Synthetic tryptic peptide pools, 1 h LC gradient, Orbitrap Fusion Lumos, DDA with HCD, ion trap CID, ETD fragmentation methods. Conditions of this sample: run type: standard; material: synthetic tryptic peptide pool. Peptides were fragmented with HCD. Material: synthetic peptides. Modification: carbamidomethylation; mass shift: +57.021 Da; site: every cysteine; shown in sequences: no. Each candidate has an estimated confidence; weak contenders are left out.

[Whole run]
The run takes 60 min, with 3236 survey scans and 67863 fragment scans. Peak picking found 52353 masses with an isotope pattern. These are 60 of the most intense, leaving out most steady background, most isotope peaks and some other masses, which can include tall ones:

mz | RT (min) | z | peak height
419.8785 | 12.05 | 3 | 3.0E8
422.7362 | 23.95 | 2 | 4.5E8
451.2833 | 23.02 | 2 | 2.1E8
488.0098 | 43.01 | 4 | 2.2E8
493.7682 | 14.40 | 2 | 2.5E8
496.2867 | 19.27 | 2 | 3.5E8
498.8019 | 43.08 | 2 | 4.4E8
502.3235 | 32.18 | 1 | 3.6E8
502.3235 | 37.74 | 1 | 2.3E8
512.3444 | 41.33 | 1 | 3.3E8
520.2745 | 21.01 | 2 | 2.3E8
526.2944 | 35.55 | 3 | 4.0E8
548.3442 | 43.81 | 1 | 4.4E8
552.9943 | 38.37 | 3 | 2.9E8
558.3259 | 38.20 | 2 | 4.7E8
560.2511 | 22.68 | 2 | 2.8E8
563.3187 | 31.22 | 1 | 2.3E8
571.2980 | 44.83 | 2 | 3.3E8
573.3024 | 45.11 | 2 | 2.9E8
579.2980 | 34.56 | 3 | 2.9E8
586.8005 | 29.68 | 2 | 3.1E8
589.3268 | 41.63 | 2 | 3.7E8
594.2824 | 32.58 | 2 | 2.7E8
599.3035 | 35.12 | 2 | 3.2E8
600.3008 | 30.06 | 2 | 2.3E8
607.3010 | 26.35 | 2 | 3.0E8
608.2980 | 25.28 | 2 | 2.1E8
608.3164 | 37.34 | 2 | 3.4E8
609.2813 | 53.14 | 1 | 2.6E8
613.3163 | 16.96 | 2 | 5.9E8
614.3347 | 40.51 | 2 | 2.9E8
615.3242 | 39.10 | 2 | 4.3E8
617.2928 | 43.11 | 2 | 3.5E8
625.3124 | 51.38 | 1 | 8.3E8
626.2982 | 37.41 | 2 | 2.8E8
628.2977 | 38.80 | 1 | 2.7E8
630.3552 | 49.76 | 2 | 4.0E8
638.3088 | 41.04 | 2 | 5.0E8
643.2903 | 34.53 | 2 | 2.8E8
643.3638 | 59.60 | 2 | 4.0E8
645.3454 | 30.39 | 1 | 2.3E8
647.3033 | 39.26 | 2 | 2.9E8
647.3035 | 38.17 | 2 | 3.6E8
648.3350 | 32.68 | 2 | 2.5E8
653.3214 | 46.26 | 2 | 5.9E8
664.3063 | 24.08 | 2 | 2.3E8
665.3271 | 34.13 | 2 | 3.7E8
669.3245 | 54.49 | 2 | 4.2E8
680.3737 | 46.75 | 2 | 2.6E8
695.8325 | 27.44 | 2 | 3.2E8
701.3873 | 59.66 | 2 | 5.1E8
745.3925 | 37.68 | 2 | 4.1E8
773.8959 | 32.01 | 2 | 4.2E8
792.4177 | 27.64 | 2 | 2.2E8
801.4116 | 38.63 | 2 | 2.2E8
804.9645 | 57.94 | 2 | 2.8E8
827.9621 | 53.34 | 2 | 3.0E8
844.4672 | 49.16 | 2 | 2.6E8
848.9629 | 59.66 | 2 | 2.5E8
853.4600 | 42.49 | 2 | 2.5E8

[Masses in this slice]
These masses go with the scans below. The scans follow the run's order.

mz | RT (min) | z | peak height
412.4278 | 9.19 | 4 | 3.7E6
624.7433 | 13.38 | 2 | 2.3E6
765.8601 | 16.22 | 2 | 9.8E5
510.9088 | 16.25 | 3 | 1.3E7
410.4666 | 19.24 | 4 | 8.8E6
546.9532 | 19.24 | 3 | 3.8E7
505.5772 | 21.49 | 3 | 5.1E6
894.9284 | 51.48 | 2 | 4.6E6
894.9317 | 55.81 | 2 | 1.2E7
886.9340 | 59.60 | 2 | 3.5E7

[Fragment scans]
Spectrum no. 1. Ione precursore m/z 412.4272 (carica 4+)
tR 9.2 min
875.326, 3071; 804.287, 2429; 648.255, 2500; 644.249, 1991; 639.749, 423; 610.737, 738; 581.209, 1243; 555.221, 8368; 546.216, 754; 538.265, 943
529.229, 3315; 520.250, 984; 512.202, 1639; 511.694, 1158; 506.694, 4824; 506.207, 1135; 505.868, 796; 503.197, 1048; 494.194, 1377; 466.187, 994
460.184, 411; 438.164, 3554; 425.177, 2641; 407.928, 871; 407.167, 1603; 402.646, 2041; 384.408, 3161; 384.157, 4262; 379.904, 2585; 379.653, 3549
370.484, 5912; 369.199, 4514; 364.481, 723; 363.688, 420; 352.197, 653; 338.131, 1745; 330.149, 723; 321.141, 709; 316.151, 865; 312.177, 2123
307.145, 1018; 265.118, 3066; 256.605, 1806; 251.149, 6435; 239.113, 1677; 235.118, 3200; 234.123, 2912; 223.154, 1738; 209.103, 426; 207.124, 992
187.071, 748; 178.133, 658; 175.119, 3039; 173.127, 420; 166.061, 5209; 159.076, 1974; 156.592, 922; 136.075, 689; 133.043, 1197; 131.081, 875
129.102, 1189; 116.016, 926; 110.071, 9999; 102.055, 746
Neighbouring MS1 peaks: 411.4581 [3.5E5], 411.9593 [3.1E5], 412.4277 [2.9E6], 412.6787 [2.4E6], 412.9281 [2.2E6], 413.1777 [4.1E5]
Rank 1: QSTEGSLEM[Oxidation]ETAFNS
Match confidence: 0.30
Fragment ions: {"Imm-E": 102.055, "parent-H2O++++": 407.928, "b5+": 503.197}

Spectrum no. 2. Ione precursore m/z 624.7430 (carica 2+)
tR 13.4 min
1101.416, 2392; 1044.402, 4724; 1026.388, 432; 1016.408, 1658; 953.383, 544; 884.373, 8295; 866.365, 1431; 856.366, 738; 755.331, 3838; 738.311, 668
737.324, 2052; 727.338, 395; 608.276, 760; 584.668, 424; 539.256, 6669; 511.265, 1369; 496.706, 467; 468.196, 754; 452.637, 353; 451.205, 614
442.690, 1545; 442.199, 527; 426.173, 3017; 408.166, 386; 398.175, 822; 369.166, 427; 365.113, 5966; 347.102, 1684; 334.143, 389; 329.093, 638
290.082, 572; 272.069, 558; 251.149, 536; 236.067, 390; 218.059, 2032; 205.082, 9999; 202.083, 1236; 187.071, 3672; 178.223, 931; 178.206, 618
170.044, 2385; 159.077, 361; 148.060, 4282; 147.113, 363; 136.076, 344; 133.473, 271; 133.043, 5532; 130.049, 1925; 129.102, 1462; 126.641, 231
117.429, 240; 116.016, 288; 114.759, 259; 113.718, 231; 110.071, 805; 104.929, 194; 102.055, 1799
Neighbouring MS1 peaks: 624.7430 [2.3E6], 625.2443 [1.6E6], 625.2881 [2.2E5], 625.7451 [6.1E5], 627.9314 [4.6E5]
Rank 1: SNSHLSEECGE
Match confidence: 0.99
Fragment ions: {"Imm-E": 102.055, "Imm-H": 110.071, "y1-H2O+": 130.049, "Imm-C(cam)": 133.043, "y1+": 148.060, "y2-H2O+": 187.071, "b2+": 202.083, "y2+": 205.082, "CG internal": 218.059, "HL internal": 251.149, "EC-H2O internal": 272.069, "EC internal": 290.082, "y3-H2O+": 347.102, "y3+": 365.113, "b7-H2O++": 369.166, "a4+": 398.175, "b4-H2O+": 408.166, "b4+": 426.173, "b8++": 442.690, "a5+": 511.265, "b5+": 539.256, "b6-H2O+": 608.276, "a7+": 727.338, "b7-H2O+": 737.324, "b7-NH3+": 738.311, "b7+": 755.331, "b8-H2O+": 866.365, "b8+": 884.373, "a9+": 1016.408, "b9-H2O+": 1026.388, "b9+": 1044.402, "b10+": 1101.416}

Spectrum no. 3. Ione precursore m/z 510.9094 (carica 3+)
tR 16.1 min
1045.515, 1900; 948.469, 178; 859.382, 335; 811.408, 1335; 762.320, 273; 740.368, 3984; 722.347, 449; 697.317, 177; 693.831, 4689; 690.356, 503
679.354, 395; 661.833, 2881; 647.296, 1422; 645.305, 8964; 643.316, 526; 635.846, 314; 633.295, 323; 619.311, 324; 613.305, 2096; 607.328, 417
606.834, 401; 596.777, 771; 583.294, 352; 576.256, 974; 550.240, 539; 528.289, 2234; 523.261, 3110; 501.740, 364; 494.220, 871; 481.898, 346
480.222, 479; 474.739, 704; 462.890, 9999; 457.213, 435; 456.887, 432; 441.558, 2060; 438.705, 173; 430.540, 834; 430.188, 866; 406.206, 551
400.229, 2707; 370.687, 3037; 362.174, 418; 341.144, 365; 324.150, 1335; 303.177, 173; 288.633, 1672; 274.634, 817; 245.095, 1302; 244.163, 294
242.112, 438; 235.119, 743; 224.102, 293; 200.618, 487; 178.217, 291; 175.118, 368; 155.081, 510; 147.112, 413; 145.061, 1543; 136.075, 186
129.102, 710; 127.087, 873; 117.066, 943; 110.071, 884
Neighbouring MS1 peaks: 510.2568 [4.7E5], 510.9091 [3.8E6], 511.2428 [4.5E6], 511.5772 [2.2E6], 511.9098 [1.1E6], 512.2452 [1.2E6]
Rank 1: SGPPM[Oxidation]PHAPDQPGAR
Match confidence: 0.99
Fragment ions: {"Imm-H": 110.071, "a2+": 117.066, "GP-CO internal": 127.087, "b2+": 145.061, "GP internal": 155.081, "y1+": 175.118, "y4++": 200.618, "b3-H2O+": 224.102, "PH internal": 235.119, "b3+": 242.112, "PM[Oxidation] internal": 245.095, "y3+": 303.177, "PDQ internal": 341.144, "y7-NH3++": 362.174, "y7++": 370.687, "y4+": 400.229, "y8++": 406.206, "y12+++": 430.540, "y13+++": 462.890, "y9++": 474.739, "y14+++": 481.898, "y10++": 523.261, "y5+": 528.289, "PM[Oxidation]PHA internal": 550.240, "PPM[Oxidation]PH internal": 576.256, "y11++": 596.777, "y12-CH4SO++": 613.305, "y6+": 643.316, "y12++": 645.305, "PPM[Oxidation]PHA internal": 647.296, "y13-CH4SO++": 661.833, "y13++": 693.831, "y14++": 722.347, "y7+": 740.368, "y8+": 811.408, "y9+": 948.469, "y10+": 1045.515}

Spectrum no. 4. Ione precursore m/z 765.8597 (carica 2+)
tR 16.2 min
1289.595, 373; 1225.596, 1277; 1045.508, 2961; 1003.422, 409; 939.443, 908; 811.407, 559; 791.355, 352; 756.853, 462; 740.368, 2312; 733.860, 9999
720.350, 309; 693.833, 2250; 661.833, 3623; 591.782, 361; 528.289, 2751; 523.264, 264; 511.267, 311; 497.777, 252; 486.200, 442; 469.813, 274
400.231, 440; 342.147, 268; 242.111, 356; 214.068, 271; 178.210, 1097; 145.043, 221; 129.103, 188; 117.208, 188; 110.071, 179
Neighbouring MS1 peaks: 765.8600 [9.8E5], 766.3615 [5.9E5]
Same neutral mass as scan 3, in a different charge state and at about the same time. Recurring here: that scan's b3+, y4+, y5+, y7+, y8+, y10+, y10++ and y13++.
Rank 1: SGPPM[Oxidation]PHAPDQPGAR
Match confidence: 0.99
Fragment ions: {"Imm-H": 110.071, "b3+": 242.111, "PPM[Oxidation] internal": 342.147, "y4+": 400.231, "b5+": 486.200, "y5-NH3+": 511.267, "y10++": 523.264, "y5+": 528.289, "y13-CH4SO++": 661.833, "y13++": 693.833, "parent-CH4SO++": 733.860, "y7+": 740.368, "parent-H2O++": 756.853, "b8+": 791.355, "y8+": 811.407, "b10-CH4SO+": 939.443, "b10+": 1003.422, "y10+": 1045.508, "y12-CH4SO+": 1225.596, "y12+": 1289.595}

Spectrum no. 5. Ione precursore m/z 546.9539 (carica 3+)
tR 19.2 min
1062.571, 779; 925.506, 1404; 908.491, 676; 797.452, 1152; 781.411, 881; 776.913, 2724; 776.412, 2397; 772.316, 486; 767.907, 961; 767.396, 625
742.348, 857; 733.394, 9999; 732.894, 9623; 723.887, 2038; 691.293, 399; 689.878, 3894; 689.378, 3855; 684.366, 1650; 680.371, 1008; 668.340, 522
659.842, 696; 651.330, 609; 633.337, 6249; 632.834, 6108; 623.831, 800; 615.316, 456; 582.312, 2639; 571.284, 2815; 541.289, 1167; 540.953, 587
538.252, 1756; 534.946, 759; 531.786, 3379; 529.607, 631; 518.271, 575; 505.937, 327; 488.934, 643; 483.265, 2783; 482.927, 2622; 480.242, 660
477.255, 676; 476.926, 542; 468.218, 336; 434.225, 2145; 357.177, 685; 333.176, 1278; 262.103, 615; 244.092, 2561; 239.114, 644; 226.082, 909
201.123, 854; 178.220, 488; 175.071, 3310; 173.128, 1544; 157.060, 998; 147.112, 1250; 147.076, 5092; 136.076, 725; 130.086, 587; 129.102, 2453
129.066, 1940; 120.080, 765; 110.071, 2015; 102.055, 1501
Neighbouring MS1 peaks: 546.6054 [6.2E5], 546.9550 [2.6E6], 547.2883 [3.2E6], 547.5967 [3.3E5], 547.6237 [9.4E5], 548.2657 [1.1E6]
Rank 1: SSSLTTHQIIHTGEK
Match confidence: 0.99
Fragment ions: {"Imm-E": 102.055, "Imm-H": 110.071, "y1-H2O+": 129.102, "y1-NH3+": 130.086, "a2+": 147.076, "y1+": 147.112, "b2-H2O+": 157.060, "SL-CO internal": 173.128, "b2+": 175.071, "SL internal": 201.123, "TH internal": 239.114, "b3-H2O+": 244.092, "b3+": 262.103, "y3+": 333.176, "b4-H2O+": 357.177, "y4+": 434.225, "TTHQ internal": 468.218, "y13+++": 488.934, "y9++": 531.786, "parent-H2O+++": 540.953, "y5+": 571.284, "y10++": 582.312, "y11-H2O++": 623.831, "y11++": 632.834, "y11++ isotope": 633.337, "y12-H2O++": 680.371, "y6+": 684.366, "y12++": 689.378, "y12++ isotope": 689.878, "y13-H2O++": 723.887, "y13++": 732.894, "y13++ isotope": 733.394, "y14++": 776.412, "y14++ isotope": 776.913, "y7+": 797.452, "y8-NH3+": 908.491, "y8+": 925.506, "y9+": 1062.571}

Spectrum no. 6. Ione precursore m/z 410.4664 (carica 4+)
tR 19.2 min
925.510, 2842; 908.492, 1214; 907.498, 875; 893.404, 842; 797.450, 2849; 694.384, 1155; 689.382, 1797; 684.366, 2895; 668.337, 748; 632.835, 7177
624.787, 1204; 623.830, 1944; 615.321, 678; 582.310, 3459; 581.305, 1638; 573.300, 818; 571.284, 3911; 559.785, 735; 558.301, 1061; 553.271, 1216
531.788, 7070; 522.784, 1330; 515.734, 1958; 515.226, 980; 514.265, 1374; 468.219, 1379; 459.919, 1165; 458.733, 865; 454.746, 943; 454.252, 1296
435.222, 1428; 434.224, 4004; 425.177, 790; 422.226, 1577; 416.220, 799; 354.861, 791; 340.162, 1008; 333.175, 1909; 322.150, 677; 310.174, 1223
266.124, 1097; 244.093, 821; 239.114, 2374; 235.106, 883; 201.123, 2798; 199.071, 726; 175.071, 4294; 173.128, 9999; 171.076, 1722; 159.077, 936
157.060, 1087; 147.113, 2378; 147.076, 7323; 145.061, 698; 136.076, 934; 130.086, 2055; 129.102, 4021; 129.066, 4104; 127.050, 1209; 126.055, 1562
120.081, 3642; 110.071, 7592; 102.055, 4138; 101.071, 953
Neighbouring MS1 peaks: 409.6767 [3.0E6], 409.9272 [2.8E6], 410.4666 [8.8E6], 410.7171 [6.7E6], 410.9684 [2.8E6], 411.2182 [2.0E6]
Same neutral mass as scan 5, in a different charge state and at about the same time. The peaks in common include scan 5's y5+, y6+, y7+, y8+, y9++, y10++, y11++ and y12++.
Rank 1: SSSLTTHQIIHTGEK
Match confidence: 0.99
Fragment ions: {"Imm-Q": 101.071, "Imm-E": 102.055, "Imm-H": 110.071, "y1-H2O+": 129.102, "y1-NH3+": 130.086, "a2+": 147.076, "y1+": 147.113, "b2-H2O+": 157.060, "TG internal": 159.077, "SL-CO internal": 173.128, "b2+": 175.071, "SL internal": 201.123, "TH internal": 239.114, "b3-H2O+": 244.093, "HQ internal": 266.124, "TTH-H2O internal": 322.150, "y3+": 333.175, "TTH internal": 340.162, "y9+++": 354.861, "y4-H2O+": 416.220, "y11+++": 422.226, "HTGE internal": 425.177, "y4+": 434.224, "y4+ isotope": 435.222, "y8-H2O++": 454.252, "y8-NH3++": 454.746, "y12+++": 459.919, "TTHQ internal": 468.219, "y9-H2O++": 522.784, "y9++": 531.788, "y5-H2O+": 553.271, "y5+": 571.284, "y10-H2O++": 573.300, "y10++": 582.310, "y11-H2O++": 623.830, "y11++": 632.835, "y6+": 684.366, "y12++": 689.382, "y7+": 797.450, "y8-H2O+": 907.498, "y8+": 925.510}

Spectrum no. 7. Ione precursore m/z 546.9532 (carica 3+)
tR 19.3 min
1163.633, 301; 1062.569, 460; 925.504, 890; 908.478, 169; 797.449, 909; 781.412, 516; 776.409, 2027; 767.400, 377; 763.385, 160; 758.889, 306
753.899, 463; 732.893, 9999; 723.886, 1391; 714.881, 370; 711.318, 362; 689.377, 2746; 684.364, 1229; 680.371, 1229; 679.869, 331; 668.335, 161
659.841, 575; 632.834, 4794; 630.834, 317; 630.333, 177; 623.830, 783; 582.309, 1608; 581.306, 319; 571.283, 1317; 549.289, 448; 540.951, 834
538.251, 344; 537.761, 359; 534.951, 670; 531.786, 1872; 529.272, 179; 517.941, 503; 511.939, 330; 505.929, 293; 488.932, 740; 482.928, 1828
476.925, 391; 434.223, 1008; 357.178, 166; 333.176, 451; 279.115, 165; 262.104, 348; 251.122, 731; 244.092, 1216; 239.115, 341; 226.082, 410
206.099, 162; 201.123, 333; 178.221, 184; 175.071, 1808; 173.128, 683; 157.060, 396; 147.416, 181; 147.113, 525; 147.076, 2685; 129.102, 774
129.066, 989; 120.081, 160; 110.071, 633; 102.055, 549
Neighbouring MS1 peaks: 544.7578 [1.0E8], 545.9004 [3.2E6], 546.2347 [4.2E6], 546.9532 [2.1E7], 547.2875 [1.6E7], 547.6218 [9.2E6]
The same neutral mass as scan 6, in a different charge state and at about the same time. The peaks in common include that scan's y5+, y6+, y7+, y8+, y9++, y10++, y11++ and y12++.
Rank 1: SSSLTTHQIIHTGEK
Match confidence: 0.99
Fragment ions: {"Imm-E": 102.055, "Imm-H": 110.071, "y1-H2O+": 129.102, "a2+": 147.076, "y1+": 147.113, "b2-H2O+": 157.060, "SL-CO internal": 173.128, "b2+": 175.071, "SL internal": 201.123, "TH internal": 239.115, "b3-H2O+": 244.092, "b3+": 262.104, "y3+": 333.176, "b4-H2O+": 357.178, "y4+": 434.223, "y13+++": 488.932, "y14+++": 517.941, "y9++": 531.786, "parent-H2O+++": 540.951, "y5+": 571.283, "y10++": 582.309, "y11-H2O++": 623.830, "y11++": 632.834, "y12-H2O++": 680.371, "y6+": 684.364, "y12++": 689.377, "y13-H2O++": 723.886, "y13++": 732.893, "y14-H2O++": 767.400, "y14++": 776.409, "y7+": 797.449, "y8-NH3+": 908.478, "y8+": 925.504, "y9+": 1062.569}

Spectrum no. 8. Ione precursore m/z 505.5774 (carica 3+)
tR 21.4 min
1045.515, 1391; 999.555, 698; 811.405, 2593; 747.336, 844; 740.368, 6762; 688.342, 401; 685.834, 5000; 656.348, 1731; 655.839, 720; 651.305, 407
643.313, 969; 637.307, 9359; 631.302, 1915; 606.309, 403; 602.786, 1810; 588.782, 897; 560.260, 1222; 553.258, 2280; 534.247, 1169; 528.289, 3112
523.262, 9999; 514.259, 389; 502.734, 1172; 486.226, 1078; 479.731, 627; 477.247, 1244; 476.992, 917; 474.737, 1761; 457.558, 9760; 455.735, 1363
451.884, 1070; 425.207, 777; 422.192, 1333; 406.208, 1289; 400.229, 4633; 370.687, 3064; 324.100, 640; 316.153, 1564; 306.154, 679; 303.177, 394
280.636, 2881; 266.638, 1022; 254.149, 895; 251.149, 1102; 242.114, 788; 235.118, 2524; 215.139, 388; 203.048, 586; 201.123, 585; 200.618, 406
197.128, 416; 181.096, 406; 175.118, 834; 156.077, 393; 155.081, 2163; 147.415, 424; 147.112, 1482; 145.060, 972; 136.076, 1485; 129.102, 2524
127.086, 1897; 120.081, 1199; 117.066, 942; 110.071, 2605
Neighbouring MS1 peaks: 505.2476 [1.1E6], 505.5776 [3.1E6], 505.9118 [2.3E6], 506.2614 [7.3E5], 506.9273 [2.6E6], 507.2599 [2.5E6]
Compared with scan 4, the neutral mass is about 15.99 Da lighter. The peaks in common include scan 4's b3+, y4+, y5+, y7+, y8+, y10+ and y10++. Shifted by that mass, divided by the ion's charge: scan 4's y13++ to 685.834.
Rank 1: SGPPMPHAPDQPGAR
Match confidence: 0.99
Fragment ions: {"Imm-H": 110.071, "a2+": 117.066, "GP-CO internal": 127.086, "b2+": 145.060, "GP internal": 155.081, "y1+": 175.118, "y4++": 200.618, "PH internal": 235.118, "b3+": 242.114, "y3+": 303.177, "PHA internal": 306.154, "y7++": 370.687, "y4+": 400.229, "y8++": 406.208, "y12+++": 425.207, "y13+++": 457.558, "y9++": 474.737, "y10-H2O++": 514.259, "y10++": 523.262, "y5+": 528.289, "PMPHA internal": 534.247, "PPMPH internal": 560.260, "y11++": 588.782, "PPMPHA internal": 631.302, "y12++": 637.307, "y6+": 643.313, "y13++": 685.834, "y7+": 740.368, "y8+": 811.405, "y10+": 1045.515}

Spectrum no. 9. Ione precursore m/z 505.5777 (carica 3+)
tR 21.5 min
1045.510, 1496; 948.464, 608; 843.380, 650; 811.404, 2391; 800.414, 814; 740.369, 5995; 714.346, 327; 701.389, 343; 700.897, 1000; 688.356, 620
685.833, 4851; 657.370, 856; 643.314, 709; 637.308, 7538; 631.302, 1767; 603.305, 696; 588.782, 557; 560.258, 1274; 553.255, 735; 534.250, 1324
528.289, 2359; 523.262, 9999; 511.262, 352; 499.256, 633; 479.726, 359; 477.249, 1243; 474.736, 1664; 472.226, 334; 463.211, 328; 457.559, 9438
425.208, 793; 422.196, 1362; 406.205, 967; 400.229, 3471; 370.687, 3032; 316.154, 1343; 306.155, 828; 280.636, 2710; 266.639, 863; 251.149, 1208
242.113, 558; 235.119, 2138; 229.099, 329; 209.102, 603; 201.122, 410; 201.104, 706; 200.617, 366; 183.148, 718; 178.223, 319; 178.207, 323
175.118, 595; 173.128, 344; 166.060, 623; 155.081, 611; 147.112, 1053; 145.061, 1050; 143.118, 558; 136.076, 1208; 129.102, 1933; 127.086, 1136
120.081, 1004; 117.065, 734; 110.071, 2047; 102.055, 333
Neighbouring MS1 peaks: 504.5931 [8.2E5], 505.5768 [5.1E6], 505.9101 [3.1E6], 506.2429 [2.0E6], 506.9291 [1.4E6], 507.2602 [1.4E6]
Same precursor as scan 8 and at about the same time. The peaks in common include that scan's y9++, y10+, y10++, y11++, y12++, y12+++, y13++ and y13+++.
Rank 1: SGPPMPHAPDQPGAR
Match confidence: 0.99
Fragment ions: {"Imm-H": 110.071, "a2+": 117.065, "GP-CO internal": 127.086, "b2+": 145.061, "GP internal": 155.081, "y1+": 175.118, "y4++": 200.617, "PM-CO internal": 201.104, "HA internal": 209.102, "PM internal": 229.099, "PH internal": 235.119, "b3+": 242.113, "PHA internal": 306.155, "y7++": 370.687, "y4+": 400.229, "y8++": 406.205, "y12+++": 425.208, "y13+++": 457.559, "PMPH internal": 463.211, "y9++": 474.736, "y5-NH3+": 511.262, "y10++": 523.262, "y5+": 528.289, "PMPHA internal": 534.250, "PPMPH internal": 560.258, "y11++": 588.782, "PPMPHA internal": 631.302, "y12++": 637.308, "y6+": 643.314, "y13++": 685.833, "y14++": 714.346, "y7+": 740.369, "y8+": 811.404, "y9+": 948.464, "y10+": 1045.510}

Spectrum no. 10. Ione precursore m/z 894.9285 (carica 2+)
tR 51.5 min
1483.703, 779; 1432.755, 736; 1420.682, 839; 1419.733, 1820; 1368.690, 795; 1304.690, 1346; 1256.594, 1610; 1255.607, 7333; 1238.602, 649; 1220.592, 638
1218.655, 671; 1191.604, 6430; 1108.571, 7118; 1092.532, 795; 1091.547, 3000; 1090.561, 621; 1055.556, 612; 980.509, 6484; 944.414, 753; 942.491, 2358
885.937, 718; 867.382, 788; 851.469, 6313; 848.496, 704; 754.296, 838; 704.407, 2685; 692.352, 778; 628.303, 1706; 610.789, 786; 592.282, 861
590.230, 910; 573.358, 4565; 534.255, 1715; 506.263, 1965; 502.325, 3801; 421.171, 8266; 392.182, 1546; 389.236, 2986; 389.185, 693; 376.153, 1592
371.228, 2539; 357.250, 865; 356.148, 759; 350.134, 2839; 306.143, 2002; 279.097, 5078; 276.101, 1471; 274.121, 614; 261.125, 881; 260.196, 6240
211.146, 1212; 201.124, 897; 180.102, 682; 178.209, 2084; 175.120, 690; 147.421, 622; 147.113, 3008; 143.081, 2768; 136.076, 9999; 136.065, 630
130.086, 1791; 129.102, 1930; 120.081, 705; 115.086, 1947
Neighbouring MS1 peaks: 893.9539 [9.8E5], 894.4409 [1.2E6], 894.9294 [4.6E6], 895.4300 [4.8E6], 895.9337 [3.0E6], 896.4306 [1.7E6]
Rank 1: AAYDIM[Oxidation]QEFMALELK
Match confidence: 0.99
Fragment ions: {"a2+": 115.086, "Imm-F": 120.081, "y1-H2O+": 129.102, "y1-NH3+": 130.086, "Imm-Y": 136.076, "b2+": 143.081, "y1+": 147.113, "y2+": 260.196, "IM[Oxidation] internal": 261.125, "M[Oxidation]Q internal": 276.101, "YD internal": 279.097, "b3+": 306.143, "AYD internal": 350.134, "y3-H2O+": 371.228, "DIM[Oxidation] internal": 376.153, "IM[Oxidation]Q internal": 389.185, "y3+": 389.236, "YDI internal": 392.182, "b4+": 421.171, "y4+": 502.325, "a5+": 506.263, "b5+": 534.255, "y5+": 573.358, "y10++": 628.303, "y6+": 704.407, "y7+": 851.469, "y8+": 980.509, "y9-H2O+": 1090.561, "y9-NH3+": 1091.547, "y9+": 1108.571, "y10-CH4SO+": 1191.604, "y10+": 1255.607, "y10+ isotope": 1256.594, "y11-CH4SO+": 1304.690, "y11+": 1368.690, "y12-CH4SO+": 1419.733, "y12+": 1483.703}

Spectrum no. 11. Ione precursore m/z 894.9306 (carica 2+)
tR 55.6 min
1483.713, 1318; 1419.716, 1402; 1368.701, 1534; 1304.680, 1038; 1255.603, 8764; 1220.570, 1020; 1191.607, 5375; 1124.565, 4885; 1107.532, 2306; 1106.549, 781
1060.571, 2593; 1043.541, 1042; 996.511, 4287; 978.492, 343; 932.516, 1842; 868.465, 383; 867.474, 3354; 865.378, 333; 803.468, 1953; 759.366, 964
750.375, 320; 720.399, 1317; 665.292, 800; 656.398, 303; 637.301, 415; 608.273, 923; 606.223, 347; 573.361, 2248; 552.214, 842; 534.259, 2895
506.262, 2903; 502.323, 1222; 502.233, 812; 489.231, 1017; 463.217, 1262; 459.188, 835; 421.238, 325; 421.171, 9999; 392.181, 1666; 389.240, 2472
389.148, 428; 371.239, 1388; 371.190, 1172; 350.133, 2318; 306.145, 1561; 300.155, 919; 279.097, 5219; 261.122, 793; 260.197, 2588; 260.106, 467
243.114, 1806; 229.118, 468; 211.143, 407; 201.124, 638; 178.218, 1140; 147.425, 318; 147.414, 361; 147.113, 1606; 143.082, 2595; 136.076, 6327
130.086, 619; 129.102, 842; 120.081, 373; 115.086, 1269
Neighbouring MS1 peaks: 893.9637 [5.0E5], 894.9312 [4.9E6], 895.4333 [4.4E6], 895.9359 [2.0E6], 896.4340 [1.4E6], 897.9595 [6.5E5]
The same precursor as scan 10, but 4 min later. A modification may sit on another residue here, which would move the fragments between the two sites. Recurring here: that scan's y1+, y2+, y3+, y4+, y5+, y10+, y11+ and y12+.
Rank 1: AAYDIMQEFM[Oxidation]ALELK
Match confidence: 0.99
Fragment ions: {"a2+": 115.086, "Imm-F": 120.081, "y1-H2O+": 129.102, "y1-NH3+": 130.086, "Imm-Y": 136.076, "b2+": 143.082, "y1+": 147.113, "DI-CO internal": 201.124, "DI internal": 229.118, "MQ internal": 260.106, "y2+": 260.197, "YD internal": 279.097, "b3+": 306.145, "AYD internal": 350.133, "MQE internal": 389.148, "y3+": 389.240, "YDI internal": 392.181, "b4+": 421.171, "AYDI internal": 463.217, "IMQE internal": 502.233, "y4+": 502.323, "a5+": 506.262, "b5+": 534.259, "QEFM[Oxidation] internal": 552.214, "y5+": 573.361, "a6+": 637.301, "y6-CH4SO+": 656.398, "b6+": 665.292, "y6+": 720.399, "y7-CH4SO+": 803.468, "y7+": 867.474, "y7+ isotope": 868.465, "y8-CH4SO+": 932.516, "y8-H2O+": 978.492, "y8+": 996.511, "y9-CH4SO+": 1060.571, "y9-H2O+": 1106.549, "y9-NH3+": 1107.532, "y9+": 1124.565, "y10-CH4SO+": 1191.607, "y10+": 1255.603, "y11-CH4SO+": 1304.680, "y11+": 1368.701, "y12-CH4SO+": 1419.716, "y12+": 1483.713}

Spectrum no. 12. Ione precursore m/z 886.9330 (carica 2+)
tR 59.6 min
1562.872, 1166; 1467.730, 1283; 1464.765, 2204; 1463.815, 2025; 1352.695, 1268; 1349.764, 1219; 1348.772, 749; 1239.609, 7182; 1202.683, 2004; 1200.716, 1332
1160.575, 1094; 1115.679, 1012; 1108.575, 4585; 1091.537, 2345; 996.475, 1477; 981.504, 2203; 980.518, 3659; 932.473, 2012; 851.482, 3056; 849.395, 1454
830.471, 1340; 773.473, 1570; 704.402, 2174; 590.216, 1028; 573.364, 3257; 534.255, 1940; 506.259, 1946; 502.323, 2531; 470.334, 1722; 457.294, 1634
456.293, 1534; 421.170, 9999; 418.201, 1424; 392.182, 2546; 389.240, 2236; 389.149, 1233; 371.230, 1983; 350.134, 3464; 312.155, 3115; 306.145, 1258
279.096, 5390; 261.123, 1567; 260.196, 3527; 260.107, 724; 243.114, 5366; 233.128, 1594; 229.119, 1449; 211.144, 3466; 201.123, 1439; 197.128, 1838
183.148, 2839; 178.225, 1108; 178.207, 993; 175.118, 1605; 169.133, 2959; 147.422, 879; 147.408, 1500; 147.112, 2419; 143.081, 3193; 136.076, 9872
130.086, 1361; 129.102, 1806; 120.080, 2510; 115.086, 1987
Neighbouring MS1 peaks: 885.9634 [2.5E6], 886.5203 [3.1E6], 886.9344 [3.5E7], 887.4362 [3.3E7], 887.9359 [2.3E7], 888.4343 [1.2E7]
Compared with scan 10, the neutral mass is about 15.99 Da lighter. Recurring here: that scan's y2+, y3+, y4+, y5+, y6+, y7+, y8+ and y9+. Shifted by that mass: scan 10's y10+ to 1239.609, y11+ to 1352.695, y12+ to 1467.730.
Rank 1: AAYDIMQEFMALELK
Match confidence: 0.99
Fragment ions: {"a2+": 115.086, "Imm-F": 120.080, "y1-H2O+": 129.102, "y1-NH3+": 130.086, "Imm-Y": 136.076, "b2+": 143.081, "y1+": 147.112, "DI-CO internal": 201.123, "DI internal": 229.119, "MQ internal": 260.107, "y2+": 260.196, "YD internal": 279.096, "b3+": 306.145, "AYD internal": 350.134, "y3-H2O+": 371.230, "MQE internal": 389.149, "y3+": 389.240, "YDI internal": 392.182, "b4+": 421.170, "y4+": 502.323, "a5+": 506.259, "b5+": 534.255, "y5+": 573.364, "y6+": 704.402, "y7+": 851.482, "y8+": 980.518, "y9-NH3+": 1091.537, "y9+": 1108.575, "y10+": 1239.609, "y11+": 1352.695, "y12+": 1467.730}

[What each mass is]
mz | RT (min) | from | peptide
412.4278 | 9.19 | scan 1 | QSTEGSLEM[Oxidation]ETAFNS (only a guess)
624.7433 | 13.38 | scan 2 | SNSHLSEECGE
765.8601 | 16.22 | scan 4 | SGPPM[Oxidation]PHAPDQPGAR
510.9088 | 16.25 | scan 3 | SGPPM[Oxidation]PHAPDQPGAR
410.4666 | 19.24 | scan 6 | SSSLTTHQIIHTGEK
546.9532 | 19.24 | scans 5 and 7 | SSSLTTHQIIHTGEK
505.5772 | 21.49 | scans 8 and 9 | SGPPMPHAPDQPGAR
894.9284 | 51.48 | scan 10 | AAYDIM[Oxidation]QEFMALELK
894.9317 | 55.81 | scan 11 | AAYDIMQEFM[Oxidation]ALELK
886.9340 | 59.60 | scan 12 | AAYDIMQEFMALELK